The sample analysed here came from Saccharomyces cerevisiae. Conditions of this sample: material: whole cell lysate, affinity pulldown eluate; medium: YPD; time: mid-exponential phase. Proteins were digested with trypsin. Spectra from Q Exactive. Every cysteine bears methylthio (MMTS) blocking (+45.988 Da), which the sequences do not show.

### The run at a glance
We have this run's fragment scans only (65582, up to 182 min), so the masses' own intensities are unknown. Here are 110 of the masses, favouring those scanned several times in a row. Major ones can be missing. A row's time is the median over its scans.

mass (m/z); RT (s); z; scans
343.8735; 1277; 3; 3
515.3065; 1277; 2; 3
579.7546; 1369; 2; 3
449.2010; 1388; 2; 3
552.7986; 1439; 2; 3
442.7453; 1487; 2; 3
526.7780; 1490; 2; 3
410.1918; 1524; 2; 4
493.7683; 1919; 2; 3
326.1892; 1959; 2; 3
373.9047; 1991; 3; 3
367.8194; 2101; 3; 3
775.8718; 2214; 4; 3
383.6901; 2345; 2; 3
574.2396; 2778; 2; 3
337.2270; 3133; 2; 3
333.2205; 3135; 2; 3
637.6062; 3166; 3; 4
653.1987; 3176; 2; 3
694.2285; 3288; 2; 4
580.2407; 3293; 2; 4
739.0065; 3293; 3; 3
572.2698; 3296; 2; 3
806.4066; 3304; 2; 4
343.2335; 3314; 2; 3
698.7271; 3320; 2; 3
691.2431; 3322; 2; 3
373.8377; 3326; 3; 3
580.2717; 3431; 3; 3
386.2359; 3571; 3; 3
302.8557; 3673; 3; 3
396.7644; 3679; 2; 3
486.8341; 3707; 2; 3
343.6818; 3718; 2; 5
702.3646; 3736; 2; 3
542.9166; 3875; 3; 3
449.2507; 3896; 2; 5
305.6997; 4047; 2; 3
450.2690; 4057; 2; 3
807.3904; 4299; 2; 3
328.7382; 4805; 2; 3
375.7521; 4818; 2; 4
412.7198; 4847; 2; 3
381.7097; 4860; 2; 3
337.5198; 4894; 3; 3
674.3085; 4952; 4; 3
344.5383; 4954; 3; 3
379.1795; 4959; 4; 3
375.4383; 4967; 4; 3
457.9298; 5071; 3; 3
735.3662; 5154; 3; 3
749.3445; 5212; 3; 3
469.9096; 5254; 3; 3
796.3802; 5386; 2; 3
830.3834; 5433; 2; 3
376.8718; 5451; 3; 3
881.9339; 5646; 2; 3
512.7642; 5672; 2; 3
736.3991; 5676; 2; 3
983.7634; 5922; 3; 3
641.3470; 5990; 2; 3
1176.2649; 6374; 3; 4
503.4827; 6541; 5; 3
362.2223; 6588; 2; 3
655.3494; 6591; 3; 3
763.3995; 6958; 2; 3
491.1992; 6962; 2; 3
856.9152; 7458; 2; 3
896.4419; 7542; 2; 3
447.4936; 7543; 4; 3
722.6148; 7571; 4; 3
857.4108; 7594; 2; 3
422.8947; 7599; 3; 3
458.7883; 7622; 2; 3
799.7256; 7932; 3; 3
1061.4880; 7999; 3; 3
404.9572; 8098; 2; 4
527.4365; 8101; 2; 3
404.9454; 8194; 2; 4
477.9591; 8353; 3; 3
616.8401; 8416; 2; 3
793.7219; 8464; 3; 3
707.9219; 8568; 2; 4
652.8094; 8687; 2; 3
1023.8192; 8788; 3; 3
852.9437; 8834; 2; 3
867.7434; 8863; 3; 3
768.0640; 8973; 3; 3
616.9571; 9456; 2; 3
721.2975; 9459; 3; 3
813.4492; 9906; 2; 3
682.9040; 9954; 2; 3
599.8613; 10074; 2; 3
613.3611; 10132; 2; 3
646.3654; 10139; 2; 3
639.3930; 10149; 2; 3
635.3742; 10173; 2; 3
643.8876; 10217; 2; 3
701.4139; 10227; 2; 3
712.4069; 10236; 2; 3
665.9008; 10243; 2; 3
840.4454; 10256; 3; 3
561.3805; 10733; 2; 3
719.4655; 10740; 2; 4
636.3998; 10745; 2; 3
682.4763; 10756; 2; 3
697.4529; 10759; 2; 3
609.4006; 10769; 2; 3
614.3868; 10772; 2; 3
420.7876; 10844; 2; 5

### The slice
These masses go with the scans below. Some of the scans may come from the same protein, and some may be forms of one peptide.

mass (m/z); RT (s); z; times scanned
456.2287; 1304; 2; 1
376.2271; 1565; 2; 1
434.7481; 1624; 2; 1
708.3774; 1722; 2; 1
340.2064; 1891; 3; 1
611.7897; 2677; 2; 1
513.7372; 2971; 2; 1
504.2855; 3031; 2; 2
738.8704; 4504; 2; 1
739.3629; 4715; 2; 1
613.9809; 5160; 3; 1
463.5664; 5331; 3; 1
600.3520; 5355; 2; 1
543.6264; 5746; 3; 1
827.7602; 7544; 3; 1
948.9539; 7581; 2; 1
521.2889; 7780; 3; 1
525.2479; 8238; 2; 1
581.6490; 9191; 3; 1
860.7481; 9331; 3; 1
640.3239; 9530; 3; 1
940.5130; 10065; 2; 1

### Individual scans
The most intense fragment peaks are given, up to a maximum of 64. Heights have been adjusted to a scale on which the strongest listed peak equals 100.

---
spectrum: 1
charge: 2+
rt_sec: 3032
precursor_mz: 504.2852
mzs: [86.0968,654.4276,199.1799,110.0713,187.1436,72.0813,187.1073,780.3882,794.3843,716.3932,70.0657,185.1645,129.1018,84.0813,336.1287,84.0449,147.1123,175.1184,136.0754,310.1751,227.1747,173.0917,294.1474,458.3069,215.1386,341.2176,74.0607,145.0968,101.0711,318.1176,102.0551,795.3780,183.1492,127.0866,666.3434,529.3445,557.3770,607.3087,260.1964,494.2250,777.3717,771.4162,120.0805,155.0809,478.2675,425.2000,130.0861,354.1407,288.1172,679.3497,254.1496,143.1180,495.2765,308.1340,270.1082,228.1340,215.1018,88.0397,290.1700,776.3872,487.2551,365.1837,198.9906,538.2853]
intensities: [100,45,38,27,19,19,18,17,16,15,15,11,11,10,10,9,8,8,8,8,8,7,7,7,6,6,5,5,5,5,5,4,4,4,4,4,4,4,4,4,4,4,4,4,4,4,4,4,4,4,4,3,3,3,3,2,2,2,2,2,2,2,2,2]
Interpretation: ESHPVGILR, probability 75%; else IINSTALM[+15.9949]K via the M+1 peak, probability 5%
The fragments do not clearly separate these candidates.
Matched peaks for the first candidate: immonium P (70.0657); immonium V (72.0813); immonium E-H2O (84.0449); immonium L/I (86.0968); a1 (102.0551); immonium H (110.0713); y1 (175.1184); internal IL-CO (199.1799); internal IL (227.1747); internal PVG (254.1496); b3-H2O (336.1287); b3 (354.1407); y4 (458.3069); prec-H2O^2+ (495.2765); y5 (557.3770); y6 (654.4276)

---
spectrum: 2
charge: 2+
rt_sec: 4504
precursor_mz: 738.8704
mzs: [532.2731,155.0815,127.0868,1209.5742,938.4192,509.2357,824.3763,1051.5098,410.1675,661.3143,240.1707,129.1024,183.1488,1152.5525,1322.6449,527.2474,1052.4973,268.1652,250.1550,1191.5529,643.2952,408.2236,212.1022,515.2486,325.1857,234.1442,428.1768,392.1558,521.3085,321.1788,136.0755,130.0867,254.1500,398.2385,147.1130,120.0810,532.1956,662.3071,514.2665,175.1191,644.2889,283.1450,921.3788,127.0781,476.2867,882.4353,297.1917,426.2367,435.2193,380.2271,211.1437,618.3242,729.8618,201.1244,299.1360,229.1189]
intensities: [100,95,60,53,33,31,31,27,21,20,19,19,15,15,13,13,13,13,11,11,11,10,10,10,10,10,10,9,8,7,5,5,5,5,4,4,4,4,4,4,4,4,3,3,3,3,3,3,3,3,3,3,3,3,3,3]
Interpretation: GPIGTLNYEPNSSK, probability 99%
Matched peaks: a2 (127.0868); y1-H2O (129.1024); y1-NH3 (130.0867); immonium Y (136.0755); y1 (147.1130); b2 (155.0815); internal PI-CO (183.1488); internal PI (211.1437); internal PN (212.1022); y2 (234.1442); a3 (240.1707); b3-H2O (250.1550); b3 (268.1652); a4 (297.1917); internal PNS (299.1360); y3 (321.1788); b4 (325.1857); a5 (398.2385); b5-H2O (408.2236); b5 (426.2367); internal EPNS (428.1768); y4 (435.2193); y5-H2O (514.2665); y5-NH3 (515.2486); b6-H2O (521.3085); y5 (532.2731); y6-NH3 (644.2889); y6 (661.3143); prec-H2O^2+ (729.8618); y7 (824.3763); y8 (938.4192); y9 (1051.5098); y10 (1152.5525); y11-H2O (1191.5529); y11 (1209.5742); y12 (1322.6449)

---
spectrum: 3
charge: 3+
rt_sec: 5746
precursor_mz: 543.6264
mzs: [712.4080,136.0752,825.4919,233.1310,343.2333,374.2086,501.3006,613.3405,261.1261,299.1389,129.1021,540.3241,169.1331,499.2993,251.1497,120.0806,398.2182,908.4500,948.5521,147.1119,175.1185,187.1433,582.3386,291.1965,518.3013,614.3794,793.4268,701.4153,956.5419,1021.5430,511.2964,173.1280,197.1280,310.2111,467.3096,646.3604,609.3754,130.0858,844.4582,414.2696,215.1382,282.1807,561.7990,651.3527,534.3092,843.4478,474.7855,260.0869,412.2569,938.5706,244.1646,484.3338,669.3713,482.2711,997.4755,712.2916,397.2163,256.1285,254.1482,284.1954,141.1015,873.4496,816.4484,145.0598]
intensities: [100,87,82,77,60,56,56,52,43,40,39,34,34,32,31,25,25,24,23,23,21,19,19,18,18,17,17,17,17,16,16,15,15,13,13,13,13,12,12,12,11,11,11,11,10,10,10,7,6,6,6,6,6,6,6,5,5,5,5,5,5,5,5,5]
Interpretation: LHFLASSGDSISAPVK, probability 99%
Matched peaks: immonium F (120.0806); y1-H2O (129.1021); y1-NH3 (130.0858); y1 (147.1119); b2 (251.1497); internal SAP (256.1285); internal SGD (260.0869); y3 (343.2333); b3 (398.2182); y4 (414.2696); y5 (501.3006); b4 (511.2964); b5 (582.3386); y6 (614.3794); b6-H2O (651.3527); b6 (669.3713); y7 (701.4153); y8 (816.4484); b10-H2O (997.4755)

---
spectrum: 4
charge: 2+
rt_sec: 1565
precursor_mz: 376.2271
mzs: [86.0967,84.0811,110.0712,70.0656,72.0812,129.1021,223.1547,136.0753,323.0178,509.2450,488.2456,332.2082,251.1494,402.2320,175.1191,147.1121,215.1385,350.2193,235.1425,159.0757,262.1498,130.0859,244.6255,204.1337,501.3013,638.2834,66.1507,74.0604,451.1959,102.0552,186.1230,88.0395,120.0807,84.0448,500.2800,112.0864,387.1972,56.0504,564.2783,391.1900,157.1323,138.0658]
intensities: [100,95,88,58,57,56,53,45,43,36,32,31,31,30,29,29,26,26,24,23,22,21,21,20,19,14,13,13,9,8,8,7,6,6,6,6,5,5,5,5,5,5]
Interpretation: HIVPTGK, probability 90%
Matched peaks: immonium P (70.0656); immonium V (72.0812); immonium T (74.0604); immonium K-NH3 (84.0811); immonium L/I (86.0967); immonium H (110.0712); y1-H2O (129.1021); y1-NH3 (130.0859); y1 (147.1121); internal TG (159.0757); y2-H2O (186.1230); y2 (204.1337); a2 (223.1547); b2 (251.1494); b3-H2O (332.2082); b3 (350.2193); y4 (402.2320); y5 (501.3013)

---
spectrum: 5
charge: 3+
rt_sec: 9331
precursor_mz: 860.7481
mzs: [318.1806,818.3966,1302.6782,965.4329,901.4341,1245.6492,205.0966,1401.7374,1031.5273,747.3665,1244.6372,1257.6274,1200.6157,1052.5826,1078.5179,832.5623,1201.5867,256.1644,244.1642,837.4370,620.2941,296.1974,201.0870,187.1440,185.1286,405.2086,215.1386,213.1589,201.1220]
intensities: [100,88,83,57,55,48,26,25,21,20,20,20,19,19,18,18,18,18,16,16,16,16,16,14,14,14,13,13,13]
Interpretation: VTIEDPSIVAEMDTIM[+15.9949]ANVETER via the M+1 peak, probability 90%
Matched peaks: b2 (201.1220); b3-H2O (296.1974); y3 (405.2086); y6 (747.3665); y7 (818.3966); b8-H2O (837.4370); y8-CH4SO (901.4341); y8 (965.4329); y9 (1078.5179)

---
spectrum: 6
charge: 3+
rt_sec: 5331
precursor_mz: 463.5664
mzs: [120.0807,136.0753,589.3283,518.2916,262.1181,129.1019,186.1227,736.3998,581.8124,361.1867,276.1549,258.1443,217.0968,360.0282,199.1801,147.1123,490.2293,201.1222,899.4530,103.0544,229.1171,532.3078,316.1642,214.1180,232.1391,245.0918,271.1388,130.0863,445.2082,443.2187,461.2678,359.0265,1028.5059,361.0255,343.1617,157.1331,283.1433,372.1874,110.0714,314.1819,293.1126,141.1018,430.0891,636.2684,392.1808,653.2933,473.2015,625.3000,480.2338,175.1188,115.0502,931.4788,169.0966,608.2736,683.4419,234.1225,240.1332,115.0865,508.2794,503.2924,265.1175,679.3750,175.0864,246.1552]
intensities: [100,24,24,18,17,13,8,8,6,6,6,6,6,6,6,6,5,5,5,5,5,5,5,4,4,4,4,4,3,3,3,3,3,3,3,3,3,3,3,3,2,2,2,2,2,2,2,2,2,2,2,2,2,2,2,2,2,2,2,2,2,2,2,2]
Interpretation: FNVEYFAK[+114.0429]EK, probability 90%
Matched peaks: immonium F (120.0807); y1-H2O (129.1019); y1-NH3 (130.0863); immonium Y (136.0753); y1 (147.1123); internal NV-CO (186.1227); internal VE-CO (201.1222); internal NV (214.1180); internal VE (229.1171); a2 (234.1225); b2-NH3 (245.0918); y2-H2O (258.1443); b2 (262.1181); internal EY-CO (265.1175); y2 (276.1549); internal EY (293.1126); internal AK[+114.0429] (314.1819); internal NVE (343.1617); b3 (361.1867); internal K[+114.0429]E (372.1874); internal VEY (392.1808); b4-NH3 (473.2015); b4 (490.2293); y3 (518.2916); y4 (589.3283); a5 (625.3000); b5-NH3 (636.2684); b5 (653.2933); y5 (736.3998); y6 (899.4530); y7 (1028.5059)

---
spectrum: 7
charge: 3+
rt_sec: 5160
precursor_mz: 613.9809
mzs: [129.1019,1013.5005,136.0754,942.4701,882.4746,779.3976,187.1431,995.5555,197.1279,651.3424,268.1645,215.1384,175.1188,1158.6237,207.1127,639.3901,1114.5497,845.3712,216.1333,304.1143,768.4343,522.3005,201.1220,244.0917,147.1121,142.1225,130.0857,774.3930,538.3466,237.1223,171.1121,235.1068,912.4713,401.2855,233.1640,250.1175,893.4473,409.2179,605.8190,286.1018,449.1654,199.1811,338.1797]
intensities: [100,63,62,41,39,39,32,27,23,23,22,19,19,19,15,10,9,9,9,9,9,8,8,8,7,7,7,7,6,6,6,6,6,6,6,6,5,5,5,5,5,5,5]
Interpretation: SKSDTYYINETHLLR, probability 99%
Matched peaks: immonium Y (136.0754); y1 (175.1188); b2 (216.1333); internal SDT-H2O (286.1018); internal SDT (304.1143); y3 (401.2855); y4 (538.3466); y5 (639.3901); y6 (768.4343); b7 (845.3712); y7 (882.4746); y8 (995.5555); y9 (1158.6237)

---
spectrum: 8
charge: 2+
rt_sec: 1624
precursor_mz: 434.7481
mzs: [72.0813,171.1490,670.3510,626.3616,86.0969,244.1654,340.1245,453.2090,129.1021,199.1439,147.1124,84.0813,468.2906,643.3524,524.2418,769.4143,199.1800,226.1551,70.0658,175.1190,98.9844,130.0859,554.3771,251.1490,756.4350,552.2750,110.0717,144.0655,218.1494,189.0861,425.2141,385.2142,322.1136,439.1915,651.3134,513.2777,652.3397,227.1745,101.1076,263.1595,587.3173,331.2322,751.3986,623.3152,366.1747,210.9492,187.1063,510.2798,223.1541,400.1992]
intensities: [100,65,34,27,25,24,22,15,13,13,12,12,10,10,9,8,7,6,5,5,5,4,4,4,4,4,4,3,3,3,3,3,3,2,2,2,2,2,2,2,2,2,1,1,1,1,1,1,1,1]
Interpretation: VVSDHIAK, probability 99%
Matched peaks: immonium V (72.0813); immonium K-NH3 (84.0813); immonium L/I (86.0969); immonium K (101.1076); immonium H (110.0717); y1-H2O (129.1021); y1-NH3 (130.0859); y1 (147.1124); a2 (171.1490); internal VS (187.1063); b2 (199.1439); y2 (218.1494); internal HI-CO (223.1541); internal HI (251.1490); internal SDH-H2O (322.1136); y3 (331.2322); internal SDH (340.1245); internal DHI (366.1747); y7^2+ (385.2142); internal VSDH (439.1915); internal SDHI (453.2090); y4 (468.2906); y6-H2O (652.3397); y6 (670.3510); y7-H2O (751.3986); y7 (769.4143)

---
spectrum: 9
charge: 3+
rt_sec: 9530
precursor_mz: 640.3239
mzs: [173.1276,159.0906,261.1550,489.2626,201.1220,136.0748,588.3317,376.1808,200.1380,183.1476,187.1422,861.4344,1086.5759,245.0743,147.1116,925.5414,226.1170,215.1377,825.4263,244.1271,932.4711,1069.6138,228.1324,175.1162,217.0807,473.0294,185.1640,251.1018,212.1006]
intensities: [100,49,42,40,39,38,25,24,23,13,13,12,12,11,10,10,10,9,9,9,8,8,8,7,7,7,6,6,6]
Interpretation: SLDEWDKLASWVIDNK, probability 99%
Matched peaks: y1 (147.1116); immonium W (159.0906); a2 (173.1276); b2 (201.1220); internal DE-CO (217.0807); y2-NH3 (244.1271); internal DE (245.0743); y2 (261.1550); y3 (376.1808); y4 (489.2626); y5 (588.3317); y7 (861.4344); y8 (932.4711)

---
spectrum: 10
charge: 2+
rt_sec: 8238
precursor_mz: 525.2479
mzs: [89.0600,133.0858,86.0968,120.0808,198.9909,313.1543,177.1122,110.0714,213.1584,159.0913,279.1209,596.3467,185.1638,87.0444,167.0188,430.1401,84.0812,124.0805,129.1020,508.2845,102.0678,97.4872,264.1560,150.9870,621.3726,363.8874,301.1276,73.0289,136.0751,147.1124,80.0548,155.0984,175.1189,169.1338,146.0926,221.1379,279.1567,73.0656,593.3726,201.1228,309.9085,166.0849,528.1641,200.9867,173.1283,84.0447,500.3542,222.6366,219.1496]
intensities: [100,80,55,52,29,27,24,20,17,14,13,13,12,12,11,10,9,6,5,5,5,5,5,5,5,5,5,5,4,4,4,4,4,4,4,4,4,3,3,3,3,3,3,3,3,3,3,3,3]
Interpretation: unknown

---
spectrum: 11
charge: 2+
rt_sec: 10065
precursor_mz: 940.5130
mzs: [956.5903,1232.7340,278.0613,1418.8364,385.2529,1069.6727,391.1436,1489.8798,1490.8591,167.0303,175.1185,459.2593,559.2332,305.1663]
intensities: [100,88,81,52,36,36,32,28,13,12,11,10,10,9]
Interpretation: CQLASVYLPTFLIPLR, probability 99%
Matched peaks: y1 (175.1185); b2 (278.0613); y3 (385.2529); b3 (391.1436); internal LPTF (459.2593); y8 (956.5903); y9 (1069.6727); y10 (1232.7340); y12 (1418.8364); y13 (1489.8798)

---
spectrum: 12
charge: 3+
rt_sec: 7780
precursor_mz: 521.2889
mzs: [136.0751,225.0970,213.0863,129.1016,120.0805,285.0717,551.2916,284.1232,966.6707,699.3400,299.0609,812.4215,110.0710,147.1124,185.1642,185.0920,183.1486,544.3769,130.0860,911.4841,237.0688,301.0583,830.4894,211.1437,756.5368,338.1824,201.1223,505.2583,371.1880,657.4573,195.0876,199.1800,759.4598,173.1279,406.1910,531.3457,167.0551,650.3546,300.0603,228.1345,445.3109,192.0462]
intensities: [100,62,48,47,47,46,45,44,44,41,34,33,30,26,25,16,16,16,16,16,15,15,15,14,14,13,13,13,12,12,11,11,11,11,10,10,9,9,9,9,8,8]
Interpretation: YCPDAPIVLVGLKK, probability 90%
Matched peaks: y1-H2O (129.1016); y1-NH3 (130.0860); immonium Y (136.0751); y1 (147.1124); internal PDA (284.1232); a2 (285.0717); y4 (445.3109); y5 (544.3769); y6 (657.4573); y7 (756.5368); y9 (966.6707)

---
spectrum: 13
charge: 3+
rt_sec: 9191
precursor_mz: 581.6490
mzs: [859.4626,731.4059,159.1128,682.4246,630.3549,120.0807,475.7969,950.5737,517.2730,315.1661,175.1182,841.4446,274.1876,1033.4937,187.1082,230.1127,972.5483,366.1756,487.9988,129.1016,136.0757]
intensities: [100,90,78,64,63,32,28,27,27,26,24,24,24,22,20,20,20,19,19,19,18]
Interpretation: SVQVEDIIQTINEVR, probability 99%
Matched peaks: a2 (159.1128); y1 (175.1182); b2 (187.1082); internal QT (230.1127); y2 (274.1876); b3 (315.1661); y4 (517.2730); y5 (630.3549); y6 (731.4059); y7-H2O (841.4446); y7 (859.4626); y8 (972.5483)

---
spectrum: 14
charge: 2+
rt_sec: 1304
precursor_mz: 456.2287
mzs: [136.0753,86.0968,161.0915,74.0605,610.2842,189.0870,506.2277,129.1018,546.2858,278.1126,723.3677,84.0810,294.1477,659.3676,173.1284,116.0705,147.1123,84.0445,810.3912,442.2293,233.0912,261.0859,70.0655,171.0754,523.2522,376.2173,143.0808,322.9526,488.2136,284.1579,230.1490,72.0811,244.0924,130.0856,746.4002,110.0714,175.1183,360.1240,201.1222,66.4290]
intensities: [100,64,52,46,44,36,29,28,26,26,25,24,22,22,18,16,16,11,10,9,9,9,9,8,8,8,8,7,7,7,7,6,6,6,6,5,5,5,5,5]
Interpretation: TSLSM[+15.9949]TQK, probability 99%
Matched peaks: a1 (74.0605); immonium Q-NH3 (84.0445); immonium K-NH3 (84.0810); immonium L/I (86.0968); y1-H2O (129.1018); y1-NH3 (130.0856); y1 (147.1123); a2 (161.0915); b2-H2O (171.0754); internal SL-CO (173.1284); b2 (189.0870); internal SL (201.1222); b3-H2O (284.1579); y3 (376.2173); y4-NH3 (506.2277); y4 (523.2522); y5-CH4SO (546.2858); y5 (610.2842); y6-CH4SO (659.3676); y6 (723.3677); y7-CH4SO (746.4002)

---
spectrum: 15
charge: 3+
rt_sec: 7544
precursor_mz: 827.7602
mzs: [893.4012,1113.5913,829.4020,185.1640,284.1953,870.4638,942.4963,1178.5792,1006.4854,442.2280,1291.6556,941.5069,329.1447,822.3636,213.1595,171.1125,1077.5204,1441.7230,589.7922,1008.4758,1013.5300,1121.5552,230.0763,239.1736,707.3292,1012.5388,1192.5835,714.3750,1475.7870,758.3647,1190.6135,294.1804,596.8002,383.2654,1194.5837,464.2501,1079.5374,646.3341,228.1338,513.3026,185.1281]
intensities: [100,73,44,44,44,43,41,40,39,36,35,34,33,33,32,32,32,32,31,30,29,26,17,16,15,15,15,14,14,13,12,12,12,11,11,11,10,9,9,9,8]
Interpretation: VAIVQDTQHADLLAIADNEGM[+15.9949]IK, probability 99%
Matched peaks: b2 (171.1125); internal AI (185.1281); internal IV-CO (185.1640); internal IV (213.1595); internal VQ (228.1338); internal DN (230.0763); b3 (284.1953); b4 (383.2654); y4 (464.2501); b11^2+ (589.7922); b12^2+ (646.3341); y6 (707.3292); y7-CH4SO (758.3647); y7 (822.3636); y8-CH4SO (829.4020); y8 (893.4012); y9 (1006.4854); y10-CH4SO (1013.5300); y10 (1077.5204); b11 (1178.5792); y11 (1190.6135); b12 (1291.6556); b14 (1475.7870)

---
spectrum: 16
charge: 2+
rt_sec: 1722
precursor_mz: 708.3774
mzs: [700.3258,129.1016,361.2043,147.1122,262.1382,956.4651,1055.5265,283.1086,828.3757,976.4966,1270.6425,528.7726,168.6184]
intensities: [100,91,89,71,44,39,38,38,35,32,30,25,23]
Interpretation: AERVEDQKVVDK, probability 99%
Matched peaks: y1-H2O (129.1016); y1 (147.1122); y2 (262.1382); y3 (361.2043); b6 (700.3258); b7 (828.3757); b8 (956.4651); b9 (1055.5265)

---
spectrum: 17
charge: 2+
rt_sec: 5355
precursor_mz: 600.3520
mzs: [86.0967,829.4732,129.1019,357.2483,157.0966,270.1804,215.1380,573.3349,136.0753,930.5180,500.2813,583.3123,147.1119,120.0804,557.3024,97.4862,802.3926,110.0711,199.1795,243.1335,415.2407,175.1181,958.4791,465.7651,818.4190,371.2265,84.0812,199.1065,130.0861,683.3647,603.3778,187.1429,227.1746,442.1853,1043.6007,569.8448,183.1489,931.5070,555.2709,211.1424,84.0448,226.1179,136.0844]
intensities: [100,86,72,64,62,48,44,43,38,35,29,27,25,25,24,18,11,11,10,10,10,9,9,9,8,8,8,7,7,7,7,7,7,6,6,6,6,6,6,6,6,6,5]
Interpretation: not identified

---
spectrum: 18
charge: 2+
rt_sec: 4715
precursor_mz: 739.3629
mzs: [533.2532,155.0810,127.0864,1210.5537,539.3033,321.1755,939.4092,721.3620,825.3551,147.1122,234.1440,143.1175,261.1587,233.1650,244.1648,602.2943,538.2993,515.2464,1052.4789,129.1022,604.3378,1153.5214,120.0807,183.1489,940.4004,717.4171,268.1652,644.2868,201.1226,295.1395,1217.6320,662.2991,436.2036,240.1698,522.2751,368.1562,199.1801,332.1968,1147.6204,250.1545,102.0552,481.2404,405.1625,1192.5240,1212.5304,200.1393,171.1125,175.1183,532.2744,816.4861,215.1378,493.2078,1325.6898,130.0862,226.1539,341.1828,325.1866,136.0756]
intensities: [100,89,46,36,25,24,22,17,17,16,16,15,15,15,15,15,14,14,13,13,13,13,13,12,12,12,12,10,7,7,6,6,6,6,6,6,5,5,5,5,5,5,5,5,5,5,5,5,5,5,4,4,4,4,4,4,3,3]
Compared with scan 2, the neutral mass is about 0.98 Da heavier. Shared peaks include that scan's b2, b3, b4, y1, y2 and y3. Shifted by that mass: scan 2's y4 to 436.2036, y5 to 533.2532, y6 to 662.2991, y7 to 825.3551, y8 to 939.4092.
Interpretation: GPIGTLNYEPN[+0.9840]SSK, probability 99%
Matched peaks: immonium E (102.0552); a2 (127.0864); y1-H2O (129.1022); y1-NH3 (130.0862); immonium Y (136.0756); internal IG-CO (143.1175); y1 (147.1122); b2 (155.0810); internal IG (171.1125); internal TL (215.1378); y2 (234.1440); a3 (240.1698); b3-H2O (250.1545); b3 (268.1652); y3 (321.1755); b4 (325.1866); y4 (436.2036); y5-H2O (515.2464); y5 (533.2532); y6-H2O (644.2868); y6 (662.2991); y7 (825.3551); y8 (939.4092); y9 (1052.4789); y10 (1153.5214); y11 (1210.5537)

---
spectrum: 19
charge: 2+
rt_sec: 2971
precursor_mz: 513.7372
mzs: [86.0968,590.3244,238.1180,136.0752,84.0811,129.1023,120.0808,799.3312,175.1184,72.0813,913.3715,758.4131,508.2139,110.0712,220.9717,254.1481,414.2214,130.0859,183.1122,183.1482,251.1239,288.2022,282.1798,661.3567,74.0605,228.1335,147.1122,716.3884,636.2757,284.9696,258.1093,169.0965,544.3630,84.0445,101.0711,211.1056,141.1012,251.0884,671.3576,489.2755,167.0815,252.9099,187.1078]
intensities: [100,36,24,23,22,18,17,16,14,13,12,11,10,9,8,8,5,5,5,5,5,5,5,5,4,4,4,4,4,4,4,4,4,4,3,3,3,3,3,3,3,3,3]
Interpretation: INYQSMDR, probability 99%
Matched peaks: immonium Q-NH3 (84.0445); immonium L/I (86.0968); immonium Q (101.0711); immonium Y (136.0752); y1 (175.1184); b2-NH3 (211.1056); b2 (228.1335); y4 (508.2139); y5 (636.2757); y6 (799.3312); y7 (913.3715)

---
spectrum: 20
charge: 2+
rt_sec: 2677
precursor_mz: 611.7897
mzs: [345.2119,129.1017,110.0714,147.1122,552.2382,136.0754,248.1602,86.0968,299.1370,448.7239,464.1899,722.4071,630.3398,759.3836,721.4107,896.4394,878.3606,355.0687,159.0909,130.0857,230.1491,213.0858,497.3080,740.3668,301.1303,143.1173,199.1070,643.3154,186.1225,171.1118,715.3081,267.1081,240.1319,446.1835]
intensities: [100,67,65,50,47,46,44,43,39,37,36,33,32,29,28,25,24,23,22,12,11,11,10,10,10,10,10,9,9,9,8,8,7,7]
Interpretation: YYHEGIDPTK, probability 99%
Matched peaks: immonium L/I (86.0968); immonium H (110.0714); y1-H2O (129.1017); y1-NH3 (130.0857); immonium Y (136.0754); internal GI-CO (143.1173); y1 (147.1122); internal GI (171.1118); internal PT (199.1070); internal DP (213.0858); y2-H2O (230.1491); y2 (248.1602); internal HE (267.1081); a2 (299.1370); internal YH (301.1303); y3 (345.2119); b3-H2O (446.1835); y8^2+ (448.7239); b3 (464.1899); y6 (630.3398); y7 (759.3836); b7 (878.3606); y8 (896.4394)

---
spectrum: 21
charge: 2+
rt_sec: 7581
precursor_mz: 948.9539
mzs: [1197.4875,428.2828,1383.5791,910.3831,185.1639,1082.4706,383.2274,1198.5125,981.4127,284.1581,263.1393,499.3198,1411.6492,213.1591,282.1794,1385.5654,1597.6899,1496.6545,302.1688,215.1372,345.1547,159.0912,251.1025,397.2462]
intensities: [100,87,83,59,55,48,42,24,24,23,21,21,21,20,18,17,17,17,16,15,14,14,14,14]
Interpretation: VSLTLWDTAGQEEYER, probability 90%
Matched peaks: immonium W (159.0912); internal LT (215.1372); b3-H2O (282.1794); internal SLT-H2O (284.1581); internal SLT (302.1688); b4-H2O (383.2274); y7 (910.3831); y8 (981.4127); y9 (1082.4706); y10 (1197.4875); y11 (1383.5791); y12 (1496.6545); y13 (1597.6899)

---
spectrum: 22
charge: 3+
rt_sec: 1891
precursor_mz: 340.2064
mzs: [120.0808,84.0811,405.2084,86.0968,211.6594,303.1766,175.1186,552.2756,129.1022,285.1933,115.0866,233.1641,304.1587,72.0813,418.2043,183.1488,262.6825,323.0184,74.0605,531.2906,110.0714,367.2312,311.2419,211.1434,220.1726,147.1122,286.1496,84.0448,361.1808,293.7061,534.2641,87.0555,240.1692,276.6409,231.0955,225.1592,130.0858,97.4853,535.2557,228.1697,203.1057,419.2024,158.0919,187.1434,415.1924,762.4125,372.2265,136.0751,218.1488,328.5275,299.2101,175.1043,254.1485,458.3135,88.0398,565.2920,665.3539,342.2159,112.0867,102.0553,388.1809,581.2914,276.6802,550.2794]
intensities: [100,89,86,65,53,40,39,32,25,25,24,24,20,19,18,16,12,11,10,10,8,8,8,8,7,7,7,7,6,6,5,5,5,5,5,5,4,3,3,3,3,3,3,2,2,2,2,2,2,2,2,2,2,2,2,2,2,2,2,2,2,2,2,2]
Interpretation: KKPIFTER, probability 99%
Matched peaks: immonium T (74.0605); immonium E-H2O (84.0448); immonium K-NH3 (84.0811); immonium L/I (86.0968); immonium E (102.0553); immonium R-NH3 (112.0867); immonium F (120.0808); b2^2+ (129.1022); y1-NH3 (158.0919); y1 (175.1186); internal PI-CO (183.1488); y3^2+ (203.1057); internal PI (211.1434); internal TE (231.0955); b2-NH3 (240.1692); y4^2+ (276.6409); y2-H2O (286.1496); y2 (304.1587); y3-NH3 (388.1809); y3 (405.2084); y4-H2O (534.2641); y4-NH3 (535.2557); y4 (552.2756); y5 (665.3539); y6 (762.4125)

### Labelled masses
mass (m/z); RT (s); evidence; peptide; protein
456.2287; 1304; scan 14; TSLSM[+15.9949]TQK; EMA19
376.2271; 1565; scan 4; HIVPTGK; RSE1
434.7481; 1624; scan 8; VVSDHIAK; EMA19
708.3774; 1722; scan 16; AERVEDQKVVDK; RPL6A
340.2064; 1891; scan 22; KKPIFTER; RRP9
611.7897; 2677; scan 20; YYHEGIDPTK; MGR1
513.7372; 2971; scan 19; INYQSMDR; MSF1
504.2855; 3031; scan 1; ESHPVGILR (uncertain); MSF1, if the peptide is right
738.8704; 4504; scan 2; GPIGTLNYEPNSSK; PGA3
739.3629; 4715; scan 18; GPIGTLNYEPN[+0.9840]SSK; PGA3
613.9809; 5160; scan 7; SKSDTYYINETHLLR; MSF1
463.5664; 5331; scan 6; FNVEYFAK[+114.0429]EK; RPL6A (or a close relative)
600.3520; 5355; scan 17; unknown; -
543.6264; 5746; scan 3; LHFLASSGDSISAPVK; MGR1
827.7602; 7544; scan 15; VAIVQDTQHADLLAIADNEGM[+15.9949]IK; RSE1
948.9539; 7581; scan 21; VSLTLWDTAGQEEYER; RHO2
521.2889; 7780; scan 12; YCPDAPIVLVGLKK; RHO2
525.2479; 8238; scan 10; unknown; -
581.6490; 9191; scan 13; SVQVEDIIQTINEVR; RSE1
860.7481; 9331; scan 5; VTIEDPSIVAEMDTIM[+15.9949]ANVETER via the M+1 peak; HXT2
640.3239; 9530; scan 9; SLDEWDKLASWVIDNK; AMD1
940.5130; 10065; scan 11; CQLASVYLPTFLIPLR; EMA19

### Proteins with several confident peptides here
- Scans 3 and 20: 2 peptides of Mitochondrial inner membrane i-AAA protease supercomplex subunit MGR1 (MGR1, P25573). These scans cover residues 199-208 and 321-336 of its 417 residues.
- Scans 4, 13 and 15: 3 peptides of Pre-mRNA-splicing factor RSE1 (RSE1, Q04693). These scans cover residues 609-615, 679-701 and 1343-1357 of its 1361 residues.
- Scans 6 and 16: 2 peptides of Large ribosomal subunit protein eL6A (RPL6A, Q02326). These scans cover residues 101-110 and 132-143 of its 176 residues. 1 of the peptides could also come from a close relative.
- Scans 7 and 19: 2 peptides of Phenylalanine--tRNA ligase, mitochondrial (MSF1, P08425). These scans cover residues 108-122 and 435-442 of its 469 residues. Scan 1 may belong here too.
- Scans 8, 11 and 14: 3 peptides of Efficient mitochondria targeting-associated protein 19 (EMA19, Q12155). These scans cover residues 43-50 and 134-157 of its 161 residues.
- Scans 12 and 21: 2 peptides of GTP-binding protein RHO2 (RHO2, P06781). These scans cover residues 55-70 and 108-121 of its 192 residues.